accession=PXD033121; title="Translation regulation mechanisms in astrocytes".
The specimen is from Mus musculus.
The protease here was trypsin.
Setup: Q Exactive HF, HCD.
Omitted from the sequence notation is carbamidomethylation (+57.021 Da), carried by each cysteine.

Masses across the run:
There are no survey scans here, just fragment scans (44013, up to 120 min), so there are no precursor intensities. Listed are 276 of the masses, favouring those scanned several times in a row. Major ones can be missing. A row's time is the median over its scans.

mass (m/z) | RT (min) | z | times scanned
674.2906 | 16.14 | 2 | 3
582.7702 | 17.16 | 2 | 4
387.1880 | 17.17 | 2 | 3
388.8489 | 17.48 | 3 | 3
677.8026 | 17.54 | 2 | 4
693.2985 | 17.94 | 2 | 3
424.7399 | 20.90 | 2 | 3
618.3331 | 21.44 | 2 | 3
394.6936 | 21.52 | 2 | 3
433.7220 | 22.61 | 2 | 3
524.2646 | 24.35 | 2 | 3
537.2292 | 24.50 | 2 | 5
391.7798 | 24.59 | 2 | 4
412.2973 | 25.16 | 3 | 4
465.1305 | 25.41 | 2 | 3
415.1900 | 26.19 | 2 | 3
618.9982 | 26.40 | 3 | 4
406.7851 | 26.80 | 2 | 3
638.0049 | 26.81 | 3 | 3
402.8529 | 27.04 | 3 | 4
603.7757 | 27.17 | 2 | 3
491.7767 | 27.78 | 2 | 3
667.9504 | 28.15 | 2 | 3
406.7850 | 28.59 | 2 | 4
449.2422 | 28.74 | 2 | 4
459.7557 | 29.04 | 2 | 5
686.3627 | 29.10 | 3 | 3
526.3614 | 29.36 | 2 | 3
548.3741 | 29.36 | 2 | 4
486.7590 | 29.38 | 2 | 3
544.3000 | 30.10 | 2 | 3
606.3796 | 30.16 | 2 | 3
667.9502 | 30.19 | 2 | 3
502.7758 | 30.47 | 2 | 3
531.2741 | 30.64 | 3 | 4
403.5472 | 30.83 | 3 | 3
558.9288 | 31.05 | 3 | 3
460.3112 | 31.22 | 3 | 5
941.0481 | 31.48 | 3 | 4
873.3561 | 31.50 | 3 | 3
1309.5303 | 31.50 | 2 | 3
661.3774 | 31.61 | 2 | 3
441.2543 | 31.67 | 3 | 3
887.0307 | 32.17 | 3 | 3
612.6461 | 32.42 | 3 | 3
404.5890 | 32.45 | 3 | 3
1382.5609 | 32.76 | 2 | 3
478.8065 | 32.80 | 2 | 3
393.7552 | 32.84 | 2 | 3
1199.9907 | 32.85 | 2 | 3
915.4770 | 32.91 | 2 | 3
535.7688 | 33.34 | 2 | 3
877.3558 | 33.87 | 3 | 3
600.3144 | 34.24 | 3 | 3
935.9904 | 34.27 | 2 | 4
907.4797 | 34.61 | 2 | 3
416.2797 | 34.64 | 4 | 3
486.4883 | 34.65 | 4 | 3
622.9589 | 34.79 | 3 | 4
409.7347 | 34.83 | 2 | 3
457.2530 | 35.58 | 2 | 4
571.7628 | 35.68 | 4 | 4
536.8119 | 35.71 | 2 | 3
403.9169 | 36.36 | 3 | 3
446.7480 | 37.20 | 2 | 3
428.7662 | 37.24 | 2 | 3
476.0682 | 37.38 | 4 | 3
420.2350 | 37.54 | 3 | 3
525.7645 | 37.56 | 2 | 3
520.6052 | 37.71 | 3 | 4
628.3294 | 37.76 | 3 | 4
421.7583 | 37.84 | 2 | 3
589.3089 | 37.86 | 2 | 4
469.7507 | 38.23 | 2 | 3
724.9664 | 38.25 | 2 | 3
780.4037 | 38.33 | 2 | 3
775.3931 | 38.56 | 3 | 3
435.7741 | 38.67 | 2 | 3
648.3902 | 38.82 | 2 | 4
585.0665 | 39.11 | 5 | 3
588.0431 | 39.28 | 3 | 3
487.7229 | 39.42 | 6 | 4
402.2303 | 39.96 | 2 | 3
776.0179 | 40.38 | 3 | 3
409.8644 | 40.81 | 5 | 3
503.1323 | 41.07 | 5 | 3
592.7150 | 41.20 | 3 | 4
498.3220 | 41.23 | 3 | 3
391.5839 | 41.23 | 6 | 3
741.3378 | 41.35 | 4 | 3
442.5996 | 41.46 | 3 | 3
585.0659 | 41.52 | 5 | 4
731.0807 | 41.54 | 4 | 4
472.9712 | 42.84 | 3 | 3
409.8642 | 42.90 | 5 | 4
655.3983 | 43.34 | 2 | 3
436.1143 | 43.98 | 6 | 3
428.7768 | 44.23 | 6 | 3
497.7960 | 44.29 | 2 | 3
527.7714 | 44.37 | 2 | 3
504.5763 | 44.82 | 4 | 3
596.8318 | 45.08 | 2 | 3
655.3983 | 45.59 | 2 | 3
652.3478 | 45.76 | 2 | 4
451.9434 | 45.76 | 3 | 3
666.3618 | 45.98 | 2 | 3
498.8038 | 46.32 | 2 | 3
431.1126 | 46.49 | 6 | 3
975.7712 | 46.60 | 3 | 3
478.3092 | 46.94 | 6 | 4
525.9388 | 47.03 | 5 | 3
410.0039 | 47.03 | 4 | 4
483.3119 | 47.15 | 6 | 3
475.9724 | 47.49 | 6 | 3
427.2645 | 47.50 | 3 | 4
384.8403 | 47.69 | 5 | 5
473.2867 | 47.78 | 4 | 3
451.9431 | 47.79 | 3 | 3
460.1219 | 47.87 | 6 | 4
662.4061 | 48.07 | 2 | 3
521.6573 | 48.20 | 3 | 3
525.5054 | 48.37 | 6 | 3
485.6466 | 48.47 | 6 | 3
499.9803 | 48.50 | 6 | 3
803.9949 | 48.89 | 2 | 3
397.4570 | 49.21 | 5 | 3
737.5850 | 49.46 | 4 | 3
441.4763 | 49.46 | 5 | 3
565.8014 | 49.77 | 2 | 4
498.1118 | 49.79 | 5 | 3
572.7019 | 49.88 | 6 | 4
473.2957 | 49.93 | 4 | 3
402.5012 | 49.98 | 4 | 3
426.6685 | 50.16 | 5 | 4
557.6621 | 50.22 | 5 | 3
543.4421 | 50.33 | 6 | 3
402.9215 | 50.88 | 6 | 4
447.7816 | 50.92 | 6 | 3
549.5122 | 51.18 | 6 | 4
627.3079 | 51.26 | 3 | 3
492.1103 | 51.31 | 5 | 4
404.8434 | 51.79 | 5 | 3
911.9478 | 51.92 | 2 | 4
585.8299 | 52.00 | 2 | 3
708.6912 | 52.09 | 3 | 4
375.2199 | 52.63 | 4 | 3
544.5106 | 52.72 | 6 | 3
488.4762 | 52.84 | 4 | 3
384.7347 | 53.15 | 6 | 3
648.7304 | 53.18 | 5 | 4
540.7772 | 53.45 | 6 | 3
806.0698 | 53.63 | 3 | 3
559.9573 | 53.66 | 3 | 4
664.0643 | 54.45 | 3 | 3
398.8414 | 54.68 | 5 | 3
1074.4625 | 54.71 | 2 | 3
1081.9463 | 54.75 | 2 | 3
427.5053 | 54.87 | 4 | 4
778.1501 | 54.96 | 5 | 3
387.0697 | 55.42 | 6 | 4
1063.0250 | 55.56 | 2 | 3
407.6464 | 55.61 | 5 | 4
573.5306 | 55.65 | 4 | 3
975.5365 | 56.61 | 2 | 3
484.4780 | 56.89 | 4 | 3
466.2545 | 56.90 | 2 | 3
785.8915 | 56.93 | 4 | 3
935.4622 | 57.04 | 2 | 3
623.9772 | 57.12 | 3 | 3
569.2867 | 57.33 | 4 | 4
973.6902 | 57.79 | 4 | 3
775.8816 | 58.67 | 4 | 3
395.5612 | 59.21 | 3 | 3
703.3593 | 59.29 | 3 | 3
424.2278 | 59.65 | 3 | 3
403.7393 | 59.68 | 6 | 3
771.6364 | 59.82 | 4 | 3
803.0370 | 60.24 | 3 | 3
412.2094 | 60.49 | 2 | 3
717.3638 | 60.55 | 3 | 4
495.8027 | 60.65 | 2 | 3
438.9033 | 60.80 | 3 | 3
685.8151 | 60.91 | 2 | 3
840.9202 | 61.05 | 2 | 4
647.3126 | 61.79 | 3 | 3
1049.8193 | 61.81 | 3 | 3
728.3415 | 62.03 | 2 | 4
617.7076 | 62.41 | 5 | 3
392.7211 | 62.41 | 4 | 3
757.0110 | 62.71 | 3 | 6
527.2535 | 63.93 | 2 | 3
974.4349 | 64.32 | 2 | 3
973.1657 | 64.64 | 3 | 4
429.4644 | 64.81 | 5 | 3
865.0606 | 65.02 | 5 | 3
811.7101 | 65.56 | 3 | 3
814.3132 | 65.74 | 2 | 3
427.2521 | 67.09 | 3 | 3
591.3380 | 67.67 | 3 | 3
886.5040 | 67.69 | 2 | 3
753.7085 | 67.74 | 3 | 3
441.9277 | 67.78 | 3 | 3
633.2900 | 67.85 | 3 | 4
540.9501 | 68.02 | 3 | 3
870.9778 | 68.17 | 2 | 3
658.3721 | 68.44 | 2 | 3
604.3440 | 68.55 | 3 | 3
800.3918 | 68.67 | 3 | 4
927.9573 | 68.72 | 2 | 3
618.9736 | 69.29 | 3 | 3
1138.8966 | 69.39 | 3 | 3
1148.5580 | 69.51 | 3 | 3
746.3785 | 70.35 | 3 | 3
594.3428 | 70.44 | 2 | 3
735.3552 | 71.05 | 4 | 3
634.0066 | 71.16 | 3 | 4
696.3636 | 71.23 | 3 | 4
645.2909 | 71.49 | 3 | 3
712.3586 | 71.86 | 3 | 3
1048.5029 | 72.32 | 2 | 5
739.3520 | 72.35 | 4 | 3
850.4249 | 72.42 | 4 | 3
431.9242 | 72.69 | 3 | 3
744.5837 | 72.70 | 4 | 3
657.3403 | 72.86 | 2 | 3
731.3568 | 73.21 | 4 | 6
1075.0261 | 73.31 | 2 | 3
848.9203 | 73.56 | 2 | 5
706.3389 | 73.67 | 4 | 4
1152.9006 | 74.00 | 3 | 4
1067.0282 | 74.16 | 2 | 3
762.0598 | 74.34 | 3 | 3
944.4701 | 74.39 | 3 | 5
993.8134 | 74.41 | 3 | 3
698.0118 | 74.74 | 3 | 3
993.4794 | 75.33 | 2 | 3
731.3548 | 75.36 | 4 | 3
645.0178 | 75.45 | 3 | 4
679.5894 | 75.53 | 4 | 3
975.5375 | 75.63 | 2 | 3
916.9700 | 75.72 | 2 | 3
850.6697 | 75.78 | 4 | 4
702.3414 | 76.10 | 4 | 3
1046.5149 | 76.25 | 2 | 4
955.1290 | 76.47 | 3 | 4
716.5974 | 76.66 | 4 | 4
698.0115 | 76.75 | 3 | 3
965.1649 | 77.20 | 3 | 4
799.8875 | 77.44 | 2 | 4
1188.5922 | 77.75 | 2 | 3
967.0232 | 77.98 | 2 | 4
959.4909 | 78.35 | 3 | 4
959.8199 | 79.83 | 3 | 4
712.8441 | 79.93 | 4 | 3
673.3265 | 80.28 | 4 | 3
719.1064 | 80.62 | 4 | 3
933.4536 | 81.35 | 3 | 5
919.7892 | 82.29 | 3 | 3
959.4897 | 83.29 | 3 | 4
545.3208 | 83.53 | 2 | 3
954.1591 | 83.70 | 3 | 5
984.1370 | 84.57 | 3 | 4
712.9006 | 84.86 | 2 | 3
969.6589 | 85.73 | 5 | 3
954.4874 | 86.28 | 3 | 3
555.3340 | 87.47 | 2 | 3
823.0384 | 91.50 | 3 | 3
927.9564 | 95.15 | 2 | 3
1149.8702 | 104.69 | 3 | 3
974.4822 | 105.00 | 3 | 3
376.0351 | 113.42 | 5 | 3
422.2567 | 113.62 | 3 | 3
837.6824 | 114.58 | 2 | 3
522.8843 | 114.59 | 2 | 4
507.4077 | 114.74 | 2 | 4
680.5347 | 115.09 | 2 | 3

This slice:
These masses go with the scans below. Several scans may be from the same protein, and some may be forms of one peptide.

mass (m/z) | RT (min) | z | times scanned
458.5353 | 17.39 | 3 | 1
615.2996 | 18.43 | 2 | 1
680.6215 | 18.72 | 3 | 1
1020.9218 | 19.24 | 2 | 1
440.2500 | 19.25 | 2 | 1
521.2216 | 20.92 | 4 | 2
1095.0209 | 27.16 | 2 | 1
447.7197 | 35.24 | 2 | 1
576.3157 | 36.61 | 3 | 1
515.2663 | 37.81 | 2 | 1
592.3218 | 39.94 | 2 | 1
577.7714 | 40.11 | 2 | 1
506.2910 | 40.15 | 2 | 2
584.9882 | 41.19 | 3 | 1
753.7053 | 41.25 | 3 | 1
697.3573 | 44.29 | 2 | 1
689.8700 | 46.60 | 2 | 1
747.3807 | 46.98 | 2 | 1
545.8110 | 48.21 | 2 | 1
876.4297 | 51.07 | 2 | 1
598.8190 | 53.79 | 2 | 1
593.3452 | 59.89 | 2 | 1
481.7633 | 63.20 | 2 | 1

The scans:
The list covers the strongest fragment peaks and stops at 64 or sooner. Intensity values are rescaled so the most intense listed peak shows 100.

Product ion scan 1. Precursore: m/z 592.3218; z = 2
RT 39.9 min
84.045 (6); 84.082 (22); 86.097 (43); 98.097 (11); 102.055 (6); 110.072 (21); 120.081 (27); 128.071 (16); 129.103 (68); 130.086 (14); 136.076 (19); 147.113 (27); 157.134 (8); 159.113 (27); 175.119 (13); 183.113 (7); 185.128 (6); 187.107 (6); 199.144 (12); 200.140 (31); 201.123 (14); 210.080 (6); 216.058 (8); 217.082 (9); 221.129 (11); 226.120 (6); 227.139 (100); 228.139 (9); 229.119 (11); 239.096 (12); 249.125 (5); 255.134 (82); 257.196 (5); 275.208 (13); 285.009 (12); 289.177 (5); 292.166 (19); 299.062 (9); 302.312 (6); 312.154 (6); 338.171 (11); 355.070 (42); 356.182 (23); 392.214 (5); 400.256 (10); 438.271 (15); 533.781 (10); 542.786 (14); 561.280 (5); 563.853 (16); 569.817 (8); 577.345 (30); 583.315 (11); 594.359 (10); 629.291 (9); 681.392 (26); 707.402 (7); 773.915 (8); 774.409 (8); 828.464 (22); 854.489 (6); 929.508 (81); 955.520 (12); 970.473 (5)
Ranked matches:
  [+26.0157]-VETFSGVYKK	75%
Source protein: Small ribosomal subunit protein eS7 (Rps7, P62082), if the peptide is right
Annotated peaks:
147.113	y1
275.208	y2
438.271	y3
594.359	y5
681.392	y6
828.464	y7
929.508	y8
255.134	b2
356.182	b3
129.103	y1-H2O
130.086	y1-NH3
257.196	y2-H2O
338.171	b3-H2O
629.291	b6-H2O
98.097	a1
227.139	a2
583.315	p-H2O++
221.129	internal-TF-CO
249.125	internal-TF
292.166	internal-YK
84.045	immonium E-H2O
84.082	immonium K-NH3
102.055	immonium E
120.081	immonium F
136.076	immonium Y

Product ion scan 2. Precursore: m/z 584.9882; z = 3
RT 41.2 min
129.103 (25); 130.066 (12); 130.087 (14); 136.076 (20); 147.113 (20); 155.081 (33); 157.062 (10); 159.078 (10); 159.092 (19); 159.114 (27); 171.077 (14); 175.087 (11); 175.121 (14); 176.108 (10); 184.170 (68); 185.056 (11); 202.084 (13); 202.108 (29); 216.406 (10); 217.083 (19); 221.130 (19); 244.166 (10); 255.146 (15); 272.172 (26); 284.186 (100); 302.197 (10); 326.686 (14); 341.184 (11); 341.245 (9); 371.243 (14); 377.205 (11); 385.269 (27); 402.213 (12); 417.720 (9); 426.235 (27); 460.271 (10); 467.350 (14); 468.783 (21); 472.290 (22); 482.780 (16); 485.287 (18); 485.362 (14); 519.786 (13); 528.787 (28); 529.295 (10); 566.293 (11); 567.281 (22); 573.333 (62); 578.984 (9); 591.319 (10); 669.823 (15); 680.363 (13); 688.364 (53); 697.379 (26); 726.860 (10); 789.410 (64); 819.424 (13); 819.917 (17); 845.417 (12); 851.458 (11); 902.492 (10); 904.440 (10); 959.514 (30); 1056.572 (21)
Ranked matches:
  [+26.0157]-KGEKDIPGLTDTTVPR	85%
Source protein: Small ribosomal subunit protein eS6 (Rps6, P62754)
Annotated peaks:
175.121	y1
272.172	y2
371.243	y3
472.290	y4
573.333	y5
688.364	y6
789.410	y7
902.492	y8
959.514	y9
1056.572	y10
528.787	y10++
341.184	b3
697.379	b6
851.458	b8
426.235	b8++
482.780	b9++
255.146	y2-NH3
519.786	y10-H2O++
566.293	b5-H2O
567.281	b5-NH3
680.363	b6-NH3
417.720	b8-NH3++
578.984	p-H2O+++
155.081	internal-PG
217.083	internal-TD

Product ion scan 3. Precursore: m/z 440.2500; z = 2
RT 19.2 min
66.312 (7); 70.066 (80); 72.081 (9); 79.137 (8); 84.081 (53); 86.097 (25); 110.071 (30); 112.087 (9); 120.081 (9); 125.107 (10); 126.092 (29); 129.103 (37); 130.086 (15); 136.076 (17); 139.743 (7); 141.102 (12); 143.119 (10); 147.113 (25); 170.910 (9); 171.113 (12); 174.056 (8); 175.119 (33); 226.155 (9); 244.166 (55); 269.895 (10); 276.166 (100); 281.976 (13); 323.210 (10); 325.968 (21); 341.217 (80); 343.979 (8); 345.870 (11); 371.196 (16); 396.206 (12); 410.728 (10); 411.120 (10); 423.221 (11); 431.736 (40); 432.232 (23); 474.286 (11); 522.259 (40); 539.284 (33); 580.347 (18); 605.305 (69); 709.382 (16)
Ranked matches:
  [+42.0106]-KEAPAPPK	90%
Source protein: Large ribosomal subunit protein uL23 (Rpl23a, P62751)
Annotated peaks:
147.113	y1
244.166	y2
341.217	y3
580.347	y6
709.382	y7
171.113	b1
371.196	b3
539.284	b5
129.103	y1-H2O
130.086	y1-NH3
226.155	y2-H2O
323.210	y3-H2O
522.259	b5-NH3
143.119	a1
431.736	p-NH3++
70.066	immonium P
84.081	immonium K-NH3

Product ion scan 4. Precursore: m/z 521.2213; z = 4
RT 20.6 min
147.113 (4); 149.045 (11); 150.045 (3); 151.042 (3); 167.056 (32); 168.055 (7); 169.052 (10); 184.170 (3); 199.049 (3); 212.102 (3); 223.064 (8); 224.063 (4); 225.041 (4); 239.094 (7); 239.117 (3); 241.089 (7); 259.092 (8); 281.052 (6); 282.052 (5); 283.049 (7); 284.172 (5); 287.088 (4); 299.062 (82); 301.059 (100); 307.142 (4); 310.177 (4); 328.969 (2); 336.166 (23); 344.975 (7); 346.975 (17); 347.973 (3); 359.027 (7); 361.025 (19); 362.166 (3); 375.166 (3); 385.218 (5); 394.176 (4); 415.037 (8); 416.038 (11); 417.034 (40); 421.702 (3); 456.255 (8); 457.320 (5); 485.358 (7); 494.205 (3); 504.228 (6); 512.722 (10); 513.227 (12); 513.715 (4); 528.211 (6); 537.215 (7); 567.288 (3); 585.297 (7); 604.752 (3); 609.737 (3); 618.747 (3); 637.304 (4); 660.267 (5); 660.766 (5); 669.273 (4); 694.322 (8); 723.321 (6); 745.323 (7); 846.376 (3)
Ranked matches:
  [+42.0106]-DEYERHNSYTCEATHK	35%
Source protein: LC protein (LC, A0A0C6EL31), if the peptide is right
Annotated peaks:
147.113	y1
284.172	y2
385.218	y3
456.255	y4
585.297	y5
745.323	y6
846.376	y7
287.088	b2
537.215	b8++
618.747	b9++
669.273	b10++
567.288	y5-H2O
528.211	b8-H2O++
609.737	b9-H2O++
660.267	b10-H2O++
259.092	a2
660.766	b10-H2O++ isotope

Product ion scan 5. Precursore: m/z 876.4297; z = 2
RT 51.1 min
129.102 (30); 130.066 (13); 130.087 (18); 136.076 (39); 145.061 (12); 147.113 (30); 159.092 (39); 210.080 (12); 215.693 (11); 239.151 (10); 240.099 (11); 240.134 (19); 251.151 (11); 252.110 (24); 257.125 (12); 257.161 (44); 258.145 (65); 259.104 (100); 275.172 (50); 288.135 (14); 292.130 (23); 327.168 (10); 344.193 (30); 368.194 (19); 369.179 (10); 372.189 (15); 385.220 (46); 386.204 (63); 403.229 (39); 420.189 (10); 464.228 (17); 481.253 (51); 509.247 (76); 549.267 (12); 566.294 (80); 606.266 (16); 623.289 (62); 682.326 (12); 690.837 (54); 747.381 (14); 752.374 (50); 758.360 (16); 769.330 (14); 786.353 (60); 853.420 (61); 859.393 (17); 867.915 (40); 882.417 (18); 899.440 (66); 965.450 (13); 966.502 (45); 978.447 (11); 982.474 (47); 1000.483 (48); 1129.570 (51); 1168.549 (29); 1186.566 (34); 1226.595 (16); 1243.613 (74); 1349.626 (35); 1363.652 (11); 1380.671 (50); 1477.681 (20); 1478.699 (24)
Ranked matches:
  SGNIHNYLTWYQQK	99%
Source protein: LC protein (LC, A0A0C6EL31)
Annotated peaks:
147.113	y1
275.172	y2
403.229	y3
566.294	y4
752.374	y5
853.420	y6
966.502	y7
1129.570	y8
1243.613	y9
1380.671	y10
690.837	y10++
747.381	y11++
145.061	b2
259.104	b3
372.189	b4
509.247	b5
623.289	b6
786.353	b7
899.440	b8
1000.483	b9
1186.566	b10
1349.626	b11
1477.681	b12
129.102	y1-H2O
130.087	y1-NH3
257.161	y2-H2O
258.145	y2-NH3
385.220	y3-H2O
386.204	y3-NH3
549.267	y4-NH3
1226.595	y9-NH3
1363.652	y10-NH3
682.326	y10-NH3++
606.266	b6-NH3
769.330	b7-NH3
882.417	b8-NH3
982.474	b9-H2O
1168.549	b10-H2O
344.193	a4
481.253	a5
758.360	a7
867.915	p-NH3++
251.151	internal-IH
252.110	internal-HN
257.125	internal-QQ
288.135	internal-TW
292.130	internal-YQ
420.189	internal-YQQ
136.076	immonium Y
159.092	immonium W

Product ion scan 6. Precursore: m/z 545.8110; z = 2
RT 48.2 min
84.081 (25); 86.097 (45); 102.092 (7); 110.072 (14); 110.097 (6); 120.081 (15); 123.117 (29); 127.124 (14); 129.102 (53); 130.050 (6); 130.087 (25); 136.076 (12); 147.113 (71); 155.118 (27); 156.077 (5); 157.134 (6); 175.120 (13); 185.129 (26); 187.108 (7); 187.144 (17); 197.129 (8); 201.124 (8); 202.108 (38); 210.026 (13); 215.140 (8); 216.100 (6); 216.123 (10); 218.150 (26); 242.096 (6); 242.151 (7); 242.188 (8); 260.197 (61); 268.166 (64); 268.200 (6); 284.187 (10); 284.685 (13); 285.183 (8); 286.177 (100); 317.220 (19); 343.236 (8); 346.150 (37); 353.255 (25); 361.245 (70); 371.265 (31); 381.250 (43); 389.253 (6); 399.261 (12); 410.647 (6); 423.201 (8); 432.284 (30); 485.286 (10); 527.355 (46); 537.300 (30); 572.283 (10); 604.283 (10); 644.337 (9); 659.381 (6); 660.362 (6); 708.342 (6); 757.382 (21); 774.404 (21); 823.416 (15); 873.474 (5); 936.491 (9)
Ranked matches:
  [+26.0157]-KLYDIDVAK	85%
Source protein: Large ribosomal subunit protein uL23 (Rpl23a, P62751)
Annotated peaks:
147.113	y1
218.150	y2
317.220	y3
660.362	y6
823.416	y7
936.491	y8
155.118	b1
268.200	b2
659.381	b5
774.404	b6
873.474	b7
129.102	y1-H2O
130.087	y1-NH3
201.124	y2-NH3
757.382	b6-NH3
127.124	a1
537.300	p-NH3++
84.081	immonium K-NH3
86.097	immonium L/I
136.076	immonium Y

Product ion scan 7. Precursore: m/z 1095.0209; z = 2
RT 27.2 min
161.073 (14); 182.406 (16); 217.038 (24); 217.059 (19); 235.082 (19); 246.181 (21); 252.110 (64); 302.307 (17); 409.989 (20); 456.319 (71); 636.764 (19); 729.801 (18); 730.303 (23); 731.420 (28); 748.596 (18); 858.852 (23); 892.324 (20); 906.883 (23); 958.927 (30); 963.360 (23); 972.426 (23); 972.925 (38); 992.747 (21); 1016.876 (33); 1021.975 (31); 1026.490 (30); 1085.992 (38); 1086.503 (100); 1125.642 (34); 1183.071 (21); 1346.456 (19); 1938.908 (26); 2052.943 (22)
Ranked matches:
  HNSYTCEATHK[+27.9949]TSTSPIVK	60%
  HNSYTCEATHKT[+27.9949]STSPIVK	15%
The doubt is over which residue is modified.
Source protein: LC protein (LC, A0A0C6EL31), if the peptide is right
Annotated peaks for the first candidate:
246.181	y2
456.319	y4
731.420	y7
1125.642	y10
1026.490	y18++
252.110	b2
892.324	b7
963.360	b8
729.801	b12++
972.426	b17++
1021.975	b18++
235.082	b2-NH3
858.852	b15-NH3++
906.883	b16-H2O++
1085.992	p-H2O++
1086.503	p-NH3++
730.303	b12++ isotope
972.925	b17++ isotope

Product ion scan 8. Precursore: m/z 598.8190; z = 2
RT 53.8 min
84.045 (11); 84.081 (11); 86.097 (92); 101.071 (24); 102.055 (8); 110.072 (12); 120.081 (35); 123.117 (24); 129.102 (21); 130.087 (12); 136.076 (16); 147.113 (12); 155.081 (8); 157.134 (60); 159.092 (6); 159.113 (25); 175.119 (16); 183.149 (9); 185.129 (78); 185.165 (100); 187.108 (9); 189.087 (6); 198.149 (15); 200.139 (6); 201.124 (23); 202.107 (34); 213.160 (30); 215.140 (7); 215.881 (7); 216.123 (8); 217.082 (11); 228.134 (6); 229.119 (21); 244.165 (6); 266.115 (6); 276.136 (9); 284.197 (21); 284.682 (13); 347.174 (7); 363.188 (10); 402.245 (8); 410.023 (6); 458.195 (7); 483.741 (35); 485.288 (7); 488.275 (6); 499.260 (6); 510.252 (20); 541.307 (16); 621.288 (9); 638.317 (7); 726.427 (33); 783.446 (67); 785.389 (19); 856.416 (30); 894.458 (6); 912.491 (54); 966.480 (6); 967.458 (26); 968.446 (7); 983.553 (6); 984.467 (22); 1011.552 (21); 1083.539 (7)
Ranked matches:
  LVQAFQFTDK	99%
Source protein: Peroxiredoxin-1 (Prdx1, P35700)
Annotated peaks:
147.113	y1
363.188	y3
510.252	y4
638.317	y5
785.389	y6
856.416	y7
984.467	y8
1083.539	y9
213.160	b2
129.102	y1-H2O
130.087	y1-NH3
621.288	y5-NH3
966.480	y8-H2O
967.458	y8-NH3
483.741	y8-H2O++
541.307	b5-H2O
185.165	a2
347.174	internal-QAF
84.045	immonium Q-NH3
84.081	immonium K-NH3
86.097	immonium L/I
101.071	immonium Q
120.081	immonium F
Looks chimeric with: ALVEGPLNNLR/2 at m/z 598.34, with y1 175.119, b2 185.129, b3 284.197, y3 402.245, y6 726.427, y7 783.446, y8 912.491, y9 1011.552

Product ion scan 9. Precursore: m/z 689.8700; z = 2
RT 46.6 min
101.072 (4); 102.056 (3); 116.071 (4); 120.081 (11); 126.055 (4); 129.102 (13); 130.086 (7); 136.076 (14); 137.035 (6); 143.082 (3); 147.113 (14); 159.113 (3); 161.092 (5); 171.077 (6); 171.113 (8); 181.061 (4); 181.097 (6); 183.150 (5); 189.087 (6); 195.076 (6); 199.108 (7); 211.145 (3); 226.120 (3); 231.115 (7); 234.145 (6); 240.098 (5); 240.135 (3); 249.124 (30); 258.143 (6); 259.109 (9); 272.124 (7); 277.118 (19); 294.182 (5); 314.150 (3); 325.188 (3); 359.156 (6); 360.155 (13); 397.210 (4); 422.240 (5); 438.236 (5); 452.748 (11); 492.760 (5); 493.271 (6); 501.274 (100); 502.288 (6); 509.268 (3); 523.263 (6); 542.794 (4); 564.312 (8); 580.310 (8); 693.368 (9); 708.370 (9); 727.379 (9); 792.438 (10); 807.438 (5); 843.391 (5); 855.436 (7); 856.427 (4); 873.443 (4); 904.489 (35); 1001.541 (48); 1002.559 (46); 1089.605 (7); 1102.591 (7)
Ranked matches:
  TSTSPIVK[+42.0106]SFNR	75%
Source protein: LC protein (LC, A0A0C6EL31), if the peptide is right
Annotated peaks:
523.263	y4
693.368	y5
792.438	y6
1089.605	y9
189.087	b2
171.077	b2-H2O
272.124	b3-H2O
359.156	b4-H2O
161.092	a2
120.081	immonium F

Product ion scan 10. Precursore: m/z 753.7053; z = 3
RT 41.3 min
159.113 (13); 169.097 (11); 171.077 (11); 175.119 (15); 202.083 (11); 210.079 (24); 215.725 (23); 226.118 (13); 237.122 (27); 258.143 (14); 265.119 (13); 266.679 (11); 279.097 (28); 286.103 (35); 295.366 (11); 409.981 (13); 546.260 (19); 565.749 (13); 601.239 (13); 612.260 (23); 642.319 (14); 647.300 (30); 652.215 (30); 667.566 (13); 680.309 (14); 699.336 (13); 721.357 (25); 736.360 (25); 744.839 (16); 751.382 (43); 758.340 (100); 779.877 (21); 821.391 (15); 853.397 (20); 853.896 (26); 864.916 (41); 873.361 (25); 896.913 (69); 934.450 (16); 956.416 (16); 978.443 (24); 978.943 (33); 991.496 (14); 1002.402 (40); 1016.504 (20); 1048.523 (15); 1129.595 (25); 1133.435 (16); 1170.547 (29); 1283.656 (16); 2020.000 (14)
Ranked matches:
  YDLSGRPLNIKEDPDGENAR	99%
Source protein: Myelin expression factor 2 (Myef2, Q8C854)
Annotated peaks:
175.119	y1
546.260	y5
758.340	y7
873.361	y8
1002.402	y9
565.749	y10++
934.450	y17++
1048.523	y19++
279.097	b2
1016.504	b9
1129.595	b10
751.382	b13++
265.119	y5-NH3++
258.143	internal-LSG

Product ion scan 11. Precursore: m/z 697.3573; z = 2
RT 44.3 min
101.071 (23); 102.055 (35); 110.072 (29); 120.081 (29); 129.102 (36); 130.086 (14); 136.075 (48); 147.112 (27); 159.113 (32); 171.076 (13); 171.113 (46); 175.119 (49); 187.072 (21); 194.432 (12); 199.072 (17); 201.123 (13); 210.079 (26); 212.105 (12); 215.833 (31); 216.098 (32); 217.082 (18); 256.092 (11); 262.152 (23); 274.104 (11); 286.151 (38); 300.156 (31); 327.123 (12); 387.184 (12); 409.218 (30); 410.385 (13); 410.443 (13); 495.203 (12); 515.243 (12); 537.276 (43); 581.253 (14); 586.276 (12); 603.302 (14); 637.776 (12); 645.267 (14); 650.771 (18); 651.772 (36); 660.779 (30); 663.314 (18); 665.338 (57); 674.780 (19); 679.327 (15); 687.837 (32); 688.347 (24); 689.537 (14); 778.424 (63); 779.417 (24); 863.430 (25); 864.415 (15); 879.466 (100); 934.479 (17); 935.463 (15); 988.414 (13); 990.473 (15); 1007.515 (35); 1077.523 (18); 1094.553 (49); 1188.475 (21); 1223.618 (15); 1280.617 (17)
Ranked matches:
  LGESQTLQQFSR	99%
Source protein: Spectrin alpha chain, non-erythrocytic 1 (Sptan1, P16546)
Annotated peaks:
175.119	y1
262.152	y2
409.218	y3
537.276	y4
665.338	y5
778.424	y6
879.466	y7
1007.515	y8
1094.553	y9
1223.618	y10
1280.617	y11
171.113	b2
300.156	b3
387.184	b4
515.243	b5
1077.523	y9-NH3
603.302	y10-H2O++
688.347	p-H2O++
187.072	internal-GE
199.072	internal-ES-H2O
216.098	internal-SQ
217.082	internal-ES
256.092	internal-GES-H2O
274.104	internal-GES
101.071	immonium Q
102.055	immonium E
120.081	immonium F

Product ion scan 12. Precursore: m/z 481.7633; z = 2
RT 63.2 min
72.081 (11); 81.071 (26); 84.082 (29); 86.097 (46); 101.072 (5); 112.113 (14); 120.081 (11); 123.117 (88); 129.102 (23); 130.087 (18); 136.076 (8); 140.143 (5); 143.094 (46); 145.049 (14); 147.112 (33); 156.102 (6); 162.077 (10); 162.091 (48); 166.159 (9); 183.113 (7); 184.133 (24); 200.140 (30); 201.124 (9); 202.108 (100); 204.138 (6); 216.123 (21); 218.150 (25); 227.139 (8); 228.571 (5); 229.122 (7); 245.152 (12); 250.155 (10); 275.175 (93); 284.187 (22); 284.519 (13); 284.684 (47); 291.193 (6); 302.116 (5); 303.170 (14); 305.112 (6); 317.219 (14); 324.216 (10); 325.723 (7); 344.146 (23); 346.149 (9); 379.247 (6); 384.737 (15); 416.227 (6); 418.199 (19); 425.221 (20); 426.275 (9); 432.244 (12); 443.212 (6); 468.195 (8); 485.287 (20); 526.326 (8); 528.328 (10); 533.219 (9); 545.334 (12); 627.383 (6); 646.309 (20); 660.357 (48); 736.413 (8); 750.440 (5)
Relative to scan 6, this peptide measures about 128.10 Da lighter. The peaks in common include scan 6's y1, y2, y3 and y6. Moved by the same mass: scan 6's b6 to 646.309 (b5 here).
Ranked matches:
  [+26.0157]-LYDIDVAK	85%
Source protein: Large ribosomal subunit protein uL23 (Rpl23a, P62751)
Annotated peaks:
147.112	y1
218.150	y2
317.219	y3
432.244	y4
545.334	y5
660.357	y6
303.170	b2
418.199	b3
646.309	b5
129.102	y1-H2O
130.087	y1-NH3
200.140	y2-H2O
201.124	y2-NH3
112.113	a1
275.175	a2
344.146	internal-DID
443.212	internal-DIDV
72.081	immonium V
84.082	immonium K-NH3
86.097	immonium L/I
136.076	immonium Y

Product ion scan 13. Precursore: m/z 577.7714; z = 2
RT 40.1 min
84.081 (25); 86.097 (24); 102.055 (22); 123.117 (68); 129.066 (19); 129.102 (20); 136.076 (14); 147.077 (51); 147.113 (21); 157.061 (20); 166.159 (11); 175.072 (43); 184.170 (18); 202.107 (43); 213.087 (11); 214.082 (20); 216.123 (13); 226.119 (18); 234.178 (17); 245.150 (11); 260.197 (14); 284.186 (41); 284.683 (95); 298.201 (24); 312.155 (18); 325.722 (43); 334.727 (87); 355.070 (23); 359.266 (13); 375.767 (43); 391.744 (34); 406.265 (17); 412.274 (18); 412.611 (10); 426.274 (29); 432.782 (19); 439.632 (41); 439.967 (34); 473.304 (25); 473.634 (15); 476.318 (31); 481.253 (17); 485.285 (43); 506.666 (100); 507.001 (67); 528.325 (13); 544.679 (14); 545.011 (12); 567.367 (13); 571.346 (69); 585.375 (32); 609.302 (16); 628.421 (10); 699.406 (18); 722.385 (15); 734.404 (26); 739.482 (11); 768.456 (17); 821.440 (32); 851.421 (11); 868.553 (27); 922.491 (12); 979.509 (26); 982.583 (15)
Ranked matches:
  SSEEIESAFR	60%
Source protein: Spectrin alpha chain, non-erythrocytic 1 (Sptan1, P16546), if the peptide is right
Annotated peaks:
609.302	y5
722.385	y6
851.421	y7
175.072	b2
157.061	b2-H2O
147.077	a2
86.097	immonium L/I
102.055	immonium E

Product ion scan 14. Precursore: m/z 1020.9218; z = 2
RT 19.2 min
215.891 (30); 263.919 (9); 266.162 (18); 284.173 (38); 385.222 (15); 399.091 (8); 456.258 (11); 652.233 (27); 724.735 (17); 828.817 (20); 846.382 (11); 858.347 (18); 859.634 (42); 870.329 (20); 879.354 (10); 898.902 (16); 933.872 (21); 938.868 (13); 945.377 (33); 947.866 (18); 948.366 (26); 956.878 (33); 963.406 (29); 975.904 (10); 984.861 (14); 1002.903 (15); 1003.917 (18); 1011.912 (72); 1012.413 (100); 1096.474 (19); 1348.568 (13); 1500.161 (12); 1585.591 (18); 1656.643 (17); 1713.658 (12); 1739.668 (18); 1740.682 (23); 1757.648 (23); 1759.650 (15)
Ranked matches:
  DEYERHN[+0.9840]SYTCEATHK	98%
Source protein: LC protein (LC, A0A0C6EL31)
Annotated peaks:
284.173	y2
385.222	y3
456.258	y4
846.382	y7
1096.474	y9
1348.568	y11
898.902	y14++
963.406	y15++
945.377	b7
1585.591	b12
1656.643	b13
828.817	b13++
1757.648	b14
879.354	b14++
947.866	b15++
266.162	y2-H2O
1739.668	b14-H2O
870.329	b14-H2O++
938.868	b15-H2O++
1011.912	p-H2O++
1012.413	p-NH3++
948.366	b15++ isotope
1740.682	b14-H2O isotope

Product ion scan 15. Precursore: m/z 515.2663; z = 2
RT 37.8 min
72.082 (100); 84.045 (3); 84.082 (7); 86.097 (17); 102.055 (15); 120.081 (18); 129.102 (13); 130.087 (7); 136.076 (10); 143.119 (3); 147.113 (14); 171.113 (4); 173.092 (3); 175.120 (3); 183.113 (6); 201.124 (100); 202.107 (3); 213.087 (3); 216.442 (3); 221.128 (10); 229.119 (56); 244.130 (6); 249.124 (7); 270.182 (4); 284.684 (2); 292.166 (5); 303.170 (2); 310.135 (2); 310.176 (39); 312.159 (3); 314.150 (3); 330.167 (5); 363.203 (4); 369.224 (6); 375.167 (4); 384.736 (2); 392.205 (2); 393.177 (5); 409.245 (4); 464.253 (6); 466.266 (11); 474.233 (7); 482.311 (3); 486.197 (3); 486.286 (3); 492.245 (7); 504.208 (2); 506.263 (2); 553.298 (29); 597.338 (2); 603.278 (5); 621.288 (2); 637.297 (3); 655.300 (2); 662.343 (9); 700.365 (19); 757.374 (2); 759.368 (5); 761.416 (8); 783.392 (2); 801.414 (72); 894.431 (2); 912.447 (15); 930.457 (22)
Ranked matches:
  VETFSGVYK	99%
Source protein: Small ribosomal subunit protein eS7 (Rps7, P62082)
Annotated peaks:
147.113	y1
310.176	y2
409.245	y3
466.266	y4
553.298	y5
700.365	y6
801.414	y7
930.457	y8
229.119	b2
330.167	b3
621.288	b6
129.102	y1-H2O
130.087	y1-NH3
292.166	y2-H2O
392.205	y7-H2O++
912.447	y8-H2O
312.159	b3-H2O
603.278	b6-H2O
201.124	a2
506.263	p-H2O++
221.128	internal-TF-CO
244.130	internal-SGV
249.124	internal-TF
393.177	internal-TFSG
72.082	immonium V
84.045	immonium E-H2O
84.082	immonium K-NH3
102.055	immonium E
120.081	immonium F
136.076	immonium Y

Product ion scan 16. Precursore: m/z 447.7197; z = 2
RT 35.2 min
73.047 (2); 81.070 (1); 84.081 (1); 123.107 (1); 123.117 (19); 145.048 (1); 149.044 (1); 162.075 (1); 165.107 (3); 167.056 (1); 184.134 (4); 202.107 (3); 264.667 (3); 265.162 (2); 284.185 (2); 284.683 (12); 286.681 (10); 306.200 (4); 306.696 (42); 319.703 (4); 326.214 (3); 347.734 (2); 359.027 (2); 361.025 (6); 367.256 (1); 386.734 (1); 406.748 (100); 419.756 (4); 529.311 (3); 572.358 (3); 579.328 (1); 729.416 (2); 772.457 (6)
Ranked matches:
  ADEGISFR	45%
Source protein: Peroxiredoxin-1 (Prdx1, P35700), if the peptide is right
Annotated peaks:
579.328	y5

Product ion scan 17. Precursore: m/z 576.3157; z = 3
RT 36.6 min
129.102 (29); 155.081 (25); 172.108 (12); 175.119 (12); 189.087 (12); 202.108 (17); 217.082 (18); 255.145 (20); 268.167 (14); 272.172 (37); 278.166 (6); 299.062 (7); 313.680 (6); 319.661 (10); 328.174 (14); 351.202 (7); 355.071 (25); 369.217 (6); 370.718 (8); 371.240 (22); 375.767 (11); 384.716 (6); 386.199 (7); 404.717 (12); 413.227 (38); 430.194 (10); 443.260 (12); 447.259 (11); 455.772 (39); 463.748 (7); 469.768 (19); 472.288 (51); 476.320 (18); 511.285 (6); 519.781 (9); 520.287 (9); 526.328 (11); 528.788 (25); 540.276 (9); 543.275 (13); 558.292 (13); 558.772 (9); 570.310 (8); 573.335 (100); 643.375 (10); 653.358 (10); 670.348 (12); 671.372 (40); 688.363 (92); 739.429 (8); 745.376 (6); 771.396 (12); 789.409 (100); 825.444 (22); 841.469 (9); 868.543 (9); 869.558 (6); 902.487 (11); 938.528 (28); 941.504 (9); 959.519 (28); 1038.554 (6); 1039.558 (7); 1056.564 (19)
Compared with scan 2, the neutral mass is about 26.02 Da lighter. Recurring here: that scan's y4, y5, y6, y7, y8, y9, y10 and y10++. Shifted by that mass, divided by the ion's charge: scan 2's b6 to 671.372, b8 to 825.444, b8++ to 413.227, b9++ to 469.768.
Ranked matches:
  KGEKDIPGLTDTTVPR	99%
Source protein: Small ribosomal subunit protein eS6 (Rps6, P62754)
Annotated peaks:
175.119	y1
272.172	y2
371.240	y3
472.288	y4
573.335	y5
688.363	y6
789.409	y7
902.487	y8
959.519	y9
1056.564	y10
528.788	y10++
443.260	b4
558.292	b5
671.372	b6
384.716	b7++
825.444	b8
413.227	b8++
938.528	b9
469.768	b9++
520.287	b10++
255.145	y2-NH3
278.166	y5-H2O++
670.348	y6-H2O
771.396	y7-H2O
386.199	y7-H2O++
941.504	y9-H2O
1038.554	y10-H2O
519.781	y10-H2O++
540.276	b5-H2O
653.358	b6-H2O
404.717	b8-NH3++
511.285	b10-H2O++
643.375	a6
570.310	p-H2O+++
155.081	internal-PG
189.087	internal-TD-CO
217.082	internal-TD
268.167	internal-IPG
430.194	internal-GEKD
1039.558	y10-H2O isotope

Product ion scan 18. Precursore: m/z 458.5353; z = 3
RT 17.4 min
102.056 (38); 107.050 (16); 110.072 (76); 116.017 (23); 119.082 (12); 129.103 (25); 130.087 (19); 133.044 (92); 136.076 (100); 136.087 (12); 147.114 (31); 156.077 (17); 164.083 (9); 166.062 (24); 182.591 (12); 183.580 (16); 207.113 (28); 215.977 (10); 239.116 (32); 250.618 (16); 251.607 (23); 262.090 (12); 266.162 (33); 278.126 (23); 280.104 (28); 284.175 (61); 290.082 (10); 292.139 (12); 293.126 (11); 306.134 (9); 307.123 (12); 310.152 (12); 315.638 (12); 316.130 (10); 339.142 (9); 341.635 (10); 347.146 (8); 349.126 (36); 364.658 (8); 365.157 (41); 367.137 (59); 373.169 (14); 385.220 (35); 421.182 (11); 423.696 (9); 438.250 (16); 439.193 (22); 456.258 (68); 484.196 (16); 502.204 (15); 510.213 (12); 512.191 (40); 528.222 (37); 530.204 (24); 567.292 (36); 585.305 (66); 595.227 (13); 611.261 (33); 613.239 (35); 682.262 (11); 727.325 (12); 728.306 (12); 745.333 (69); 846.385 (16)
Against scan 14, this peptide measures about 667.24 Da lighter. Recurring here: that scan's y2, y3, y4 and y7. Shifted by that mass: that scan's b7 to 278.126 (b2 here).
Ranked matches:
  [+26.0157]-HNSYTCEATHK	90%
Source protein: LC protein (LC, A0A0C6EL31)
Annotated peaks:
147.114	y1
284.175	y2
385.220	y3
456.258	y4
585.305	y5
745.333	y6
373.169	y6++
846.385	y7
423.696	y7++
164.083	b1
278.126	b2
365.157	b3
528.222	b4
129.103	y1-H2O
130.087	y1-NH3
266.162	y2-H2O
438.250	y4-H2O
567.292	y5-H2O
727.325	y6-H2O
728.306	y6-NH3
364.658	y6-NH3++
347.146	b3-H2O
510.213	b4-H2O
611.261	b5-H2O
306.134	b5-H2O++
136.087	a1
239.116	internal-TH
290.082	internal-CE
310.152	internal-ATH
439.193	internal-EATH
102.056	immonium E
110.072	immonium H
133.044	immonium C(cam)
136.076	immonium Y

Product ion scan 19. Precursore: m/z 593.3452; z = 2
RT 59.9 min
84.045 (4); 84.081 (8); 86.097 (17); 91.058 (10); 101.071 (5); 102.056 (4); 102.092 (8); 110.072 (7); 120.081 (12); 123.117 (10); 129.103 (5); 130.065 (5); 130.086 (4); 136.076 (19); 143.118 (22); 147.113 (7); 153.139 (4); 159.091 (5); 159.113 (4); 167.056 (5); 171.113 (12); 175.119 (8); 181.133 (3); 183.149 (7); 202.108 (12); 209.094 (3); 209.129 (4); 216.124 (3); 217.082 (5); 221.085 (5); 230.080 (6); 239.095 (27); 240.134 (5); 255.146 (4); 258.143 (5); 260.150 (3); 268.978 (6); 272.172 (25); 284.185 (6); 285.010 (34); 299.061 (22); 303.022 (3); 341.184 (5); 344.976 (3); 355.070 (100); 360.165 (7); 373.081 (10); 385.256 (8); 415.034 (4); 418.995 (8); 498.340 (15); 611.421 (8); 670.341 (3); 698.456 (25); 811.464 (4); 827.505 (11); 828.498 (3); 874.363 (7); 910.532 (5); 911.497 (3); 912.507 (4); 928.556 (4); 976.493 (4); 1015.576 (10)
Ranked matches: not identified

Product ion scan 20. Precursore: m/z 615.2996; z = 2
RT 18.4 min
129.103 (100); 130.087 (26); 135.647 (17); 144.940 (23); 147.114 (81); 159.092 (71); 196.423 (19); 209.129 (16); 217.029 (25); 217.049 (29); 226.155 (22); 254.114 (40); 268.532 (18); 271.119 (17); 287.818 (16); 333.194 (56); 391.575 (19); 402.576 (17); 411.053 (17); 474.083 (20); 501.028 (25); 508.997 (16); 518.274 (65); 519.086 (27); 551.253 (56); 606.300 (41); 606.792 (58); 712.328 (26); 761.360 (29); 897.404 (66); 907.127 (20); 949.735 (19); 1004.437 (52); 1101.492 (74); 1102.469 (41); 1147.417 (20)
Ranked matches:
  KPNEGADGQWK	99%
Source protein: SERPINE1 mRNA-binding protein 1 (Serbp1, Q9CY58)
Annotated peaks:
147.114	y1
333.194	y2
518.274	y4
761.360	y7
1004.437	y9
1101.492	y10
551.253	y10++
226.155	b2
712.328	b7
897.404	b9
129.103	y1-H2O
130.087	y1-NH3
209.129	b2-NH3
606.300	p-H2O++
606.792	p-NH3++
159.092	immonium W

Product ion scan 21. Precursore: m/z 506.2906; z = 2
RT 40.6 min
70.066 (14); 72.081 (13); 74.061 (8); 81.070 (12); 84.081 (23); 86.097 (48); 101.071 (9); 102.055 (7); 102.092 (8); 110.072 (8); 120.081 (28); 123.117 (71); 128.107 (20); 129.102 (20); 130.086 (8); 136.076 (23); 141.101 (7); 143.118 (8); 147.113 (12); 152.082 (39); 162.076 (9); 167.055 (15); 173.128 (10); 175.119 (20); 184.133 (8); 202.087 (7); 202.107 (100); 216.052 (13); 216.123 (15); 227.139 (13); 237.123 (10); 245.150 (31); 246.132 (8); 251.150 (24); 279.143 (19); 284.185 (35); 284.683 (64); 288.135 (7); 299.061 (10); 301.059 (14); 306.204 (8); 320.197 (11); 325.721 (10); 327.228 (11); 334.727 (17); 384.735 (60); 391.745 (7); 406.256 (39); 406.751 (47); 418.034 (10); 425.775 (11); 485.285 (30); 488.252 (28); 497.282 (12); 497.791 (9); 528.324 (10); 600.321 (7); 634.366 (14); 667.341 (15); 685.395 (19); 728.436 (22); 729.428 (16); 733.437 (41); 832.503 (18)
Ranked matches:
  [+42.0106]-HVVFIAQR	35%
Source protein: Small ribosomal subunit protein eS7 (Rps7, P62082), if the peptide is right
Annotated peaks:
175.119	y1
634.366	y5
733.437	y6
832.503	y7
279.143	b2
152.082	a1
251.150	a2
497.282	p-H2O++
72.081	immonium V
86.097	immonium L/I
101.071	immonium Q
110.072	immonium H
120.081	immonium F

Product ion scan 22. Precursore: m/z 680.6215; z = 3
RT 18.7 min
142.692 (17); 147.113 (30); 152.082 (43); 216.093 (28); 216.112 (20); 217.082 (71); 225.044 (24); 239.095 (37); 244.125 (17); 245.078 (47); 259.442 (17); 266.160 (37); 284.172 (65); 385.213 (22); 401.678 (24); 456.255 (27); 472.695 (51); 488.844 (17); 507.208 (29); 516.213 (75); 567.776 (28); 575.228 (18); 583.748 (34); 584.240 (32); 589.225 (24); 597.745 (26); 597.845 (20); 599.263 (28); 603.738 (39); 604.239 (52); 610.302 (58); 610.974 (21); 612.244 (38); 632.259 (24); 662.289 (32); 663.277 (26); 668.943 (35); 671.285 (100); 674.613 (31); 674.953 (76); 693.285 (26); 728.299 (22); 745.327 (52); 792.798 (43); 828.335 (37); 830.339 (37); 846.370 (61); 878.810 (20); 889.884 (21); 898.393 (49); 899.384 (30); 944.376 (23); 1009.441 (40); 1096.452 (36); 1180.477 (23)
Against scan 14, the neutral mass is about 0.99 Da lighter. Shared peaks include scan 14's y2, y3, y4, y7 and y9. Shifted by that mass, divided by the ion's charge: that scan's b7 to 944.376, b13++ to 828.335, y14++ to 898.393.
Ranked matches:
  DEYERHNSYTCEATHK	99%
Source protein: LC protein (LC, A0A0C6EL31)
Annotated peaks:
147.113	y1
284.172	y2
385.213	y3
456.255	y4
745.327	y6
846.370	y7
1009.441	y8
1096.452	y9
898.393	y14++
599.263	y14+++
245.078	b2
693.285	b5
830.339	b6
944.376	b7
472.695	b7++
516.213	b8++
597.745	b9++
792.798	b12++
828.335	b13++
266.160	y2-H2O
728.299	y6-NH3
889.884	y14-NH3++
507.208	b8-H2O++
589.225	b9-NH3++
217.082	a2
674.613	p-H2O+++
674.953	p-NH3+++

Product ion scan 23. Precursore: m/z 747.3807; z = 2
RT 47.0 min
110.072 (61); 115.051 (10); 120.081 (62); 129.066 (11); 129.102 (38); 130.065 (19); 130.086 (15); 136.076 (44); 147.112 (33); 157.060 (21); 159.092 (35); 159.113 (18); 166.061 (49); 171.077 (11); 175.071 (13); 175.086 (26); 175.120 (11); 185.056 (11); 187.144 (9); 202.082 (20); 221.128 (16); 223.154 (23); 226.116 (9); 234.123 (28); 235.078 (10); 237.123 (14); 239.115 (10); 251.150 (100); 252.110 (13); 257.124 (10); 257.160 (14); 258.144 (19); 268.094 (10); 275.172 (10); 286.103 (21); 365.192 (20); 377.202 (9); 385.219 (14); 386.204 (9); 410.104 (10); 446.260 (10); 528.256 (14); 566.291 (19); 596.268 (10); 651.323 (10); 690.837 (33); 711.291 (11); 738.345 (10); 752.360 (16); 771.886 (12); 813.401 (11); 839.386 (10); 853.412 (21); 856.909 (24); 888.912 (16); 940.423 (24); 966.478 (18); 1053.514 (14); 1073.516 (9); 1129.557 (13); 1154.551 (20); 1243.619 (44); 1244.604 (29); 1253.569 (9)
Against scan 5, the neutral mass is about 258.10 Da lighter. The peaks in common include that scan's y1, y2, y4, y5, y6, y8, y9 and y10++. Moved by the same mass: that scan's b5 to 251.150 (b2 here), b6 to 365.192 (b3 here), b7 to 528.256 (b4 here).
Ranked matches:
  IHNYLTWYQQK	99%
Source protein: LC protein (LC, A0A0C6EL31)
Annotated peaks:
147.112	y1
275.172	y2
566.291	y4
752.360	y5
853.412	y6
1129.557	y8
1243.619	y9
690.837	y10++
251.150	b2
365.192	b3
528.256	b4
129.102	y1-H2O
130.086	y1-NH3
257.160	y2-H2O
258.144	y2-NH3
385.219	y3-H2O
386.204	y3-NH3
1073.516	b8-H2O
223.154	a2
252.110	internal-HN
257.124	internal-QQ
110.072	immonium H
136.076	immonium Y
159.092	immonium W

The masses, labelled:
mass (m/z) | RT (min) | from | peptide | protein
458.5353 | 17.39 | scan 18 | [+26.0157]-HNSYTCEATHK | LC protein (A0A0C6EL31)
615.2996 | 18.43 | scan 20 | KPNEGADGQWK | Serbp1
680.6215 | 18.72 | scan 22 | DEYERHNSYTCEATHK | LC protein (A0A0C6EL31)
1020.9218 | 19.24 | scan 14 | DEYERHN[+0.9840]SYTCEATHK | LC protein (A0A0C6EL31)
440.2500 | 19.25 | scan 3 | [+42.0106]-KEAPAPPK | Rpl23a
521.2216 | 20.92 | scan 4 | [+42.0106]-DEYERHNSYTCEATHK (only a guess) | LC protein (A0A0C6EL31), if the peptide is right
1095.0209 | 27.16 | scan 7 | HNSYTCEATHK[+27.9949]TSTSPIVK (uncertain) | LC protein (A0A0C6EL31), if the peptide is right
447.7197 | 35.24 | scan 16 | ADEGISFR (only a guess) | Prdx1, if the peptide is right
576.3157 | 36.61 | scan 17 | KGEKDIPGLTDTTVPR | Rps6
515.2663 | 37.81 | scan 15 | VETFSGVYK | Rps7
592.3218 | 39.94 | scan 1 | [+26.0157]-VETFSGVYKK (uncertain) | Rps7, if the peptide is right
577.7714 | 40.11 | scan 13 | SSEEIESAFR (uncertain) | Sptan1, if the peptide is right
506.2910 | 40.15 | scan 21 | [+42.0106]-HVVFIAQR (only a guess) | Rps7, if the peptide is right
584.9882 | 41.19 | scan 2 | [+26.0157]-KGEKDIPGLTDTTVPR | Rps6
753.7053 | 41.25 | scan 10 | YDLSGRPLNIKEDPDGENAR | Myef2
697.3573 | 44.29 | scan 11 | LGESQTLQQFSR | Sptan1
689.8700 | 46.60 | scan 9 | TSTSPIVK[+42.0106]SFNR (uncertain) | LC protein (A0A0C6EL31), if the peptide is right
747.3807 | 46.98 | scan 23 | IHNYLTWYQQK | LC protein (A0A0C6EL31)
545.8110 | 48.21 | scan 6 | [+26.0157]-KLYDIDVAK | Rpl23a
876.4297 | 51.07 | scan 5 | SGNIHNYLTWYQQK | LC protein (A0A0C6EL31)
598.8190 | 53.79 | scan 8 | LVQAFQFTDK | Prdx1
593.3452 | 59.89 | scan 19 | unknown | -
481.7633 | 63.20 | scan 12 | [+26.0157]-LYDIDVAK | Rpl23a

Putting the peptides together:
- Scans 3, 6 and 12: 3 peptides of Large ribosomal subunit protein uL23 (Rpl23a, P62751). These scans cover residues 7-14 and 115-123 of its 156 residues.
- Scans 5, 14, 18, 22 and 23: 4 peptides of LC protein (LC, A0A0C6EL31). These scans cover residues 46-59 and 204-219 of its 234 residues. Scans 4, 7 and 9 may belong here too.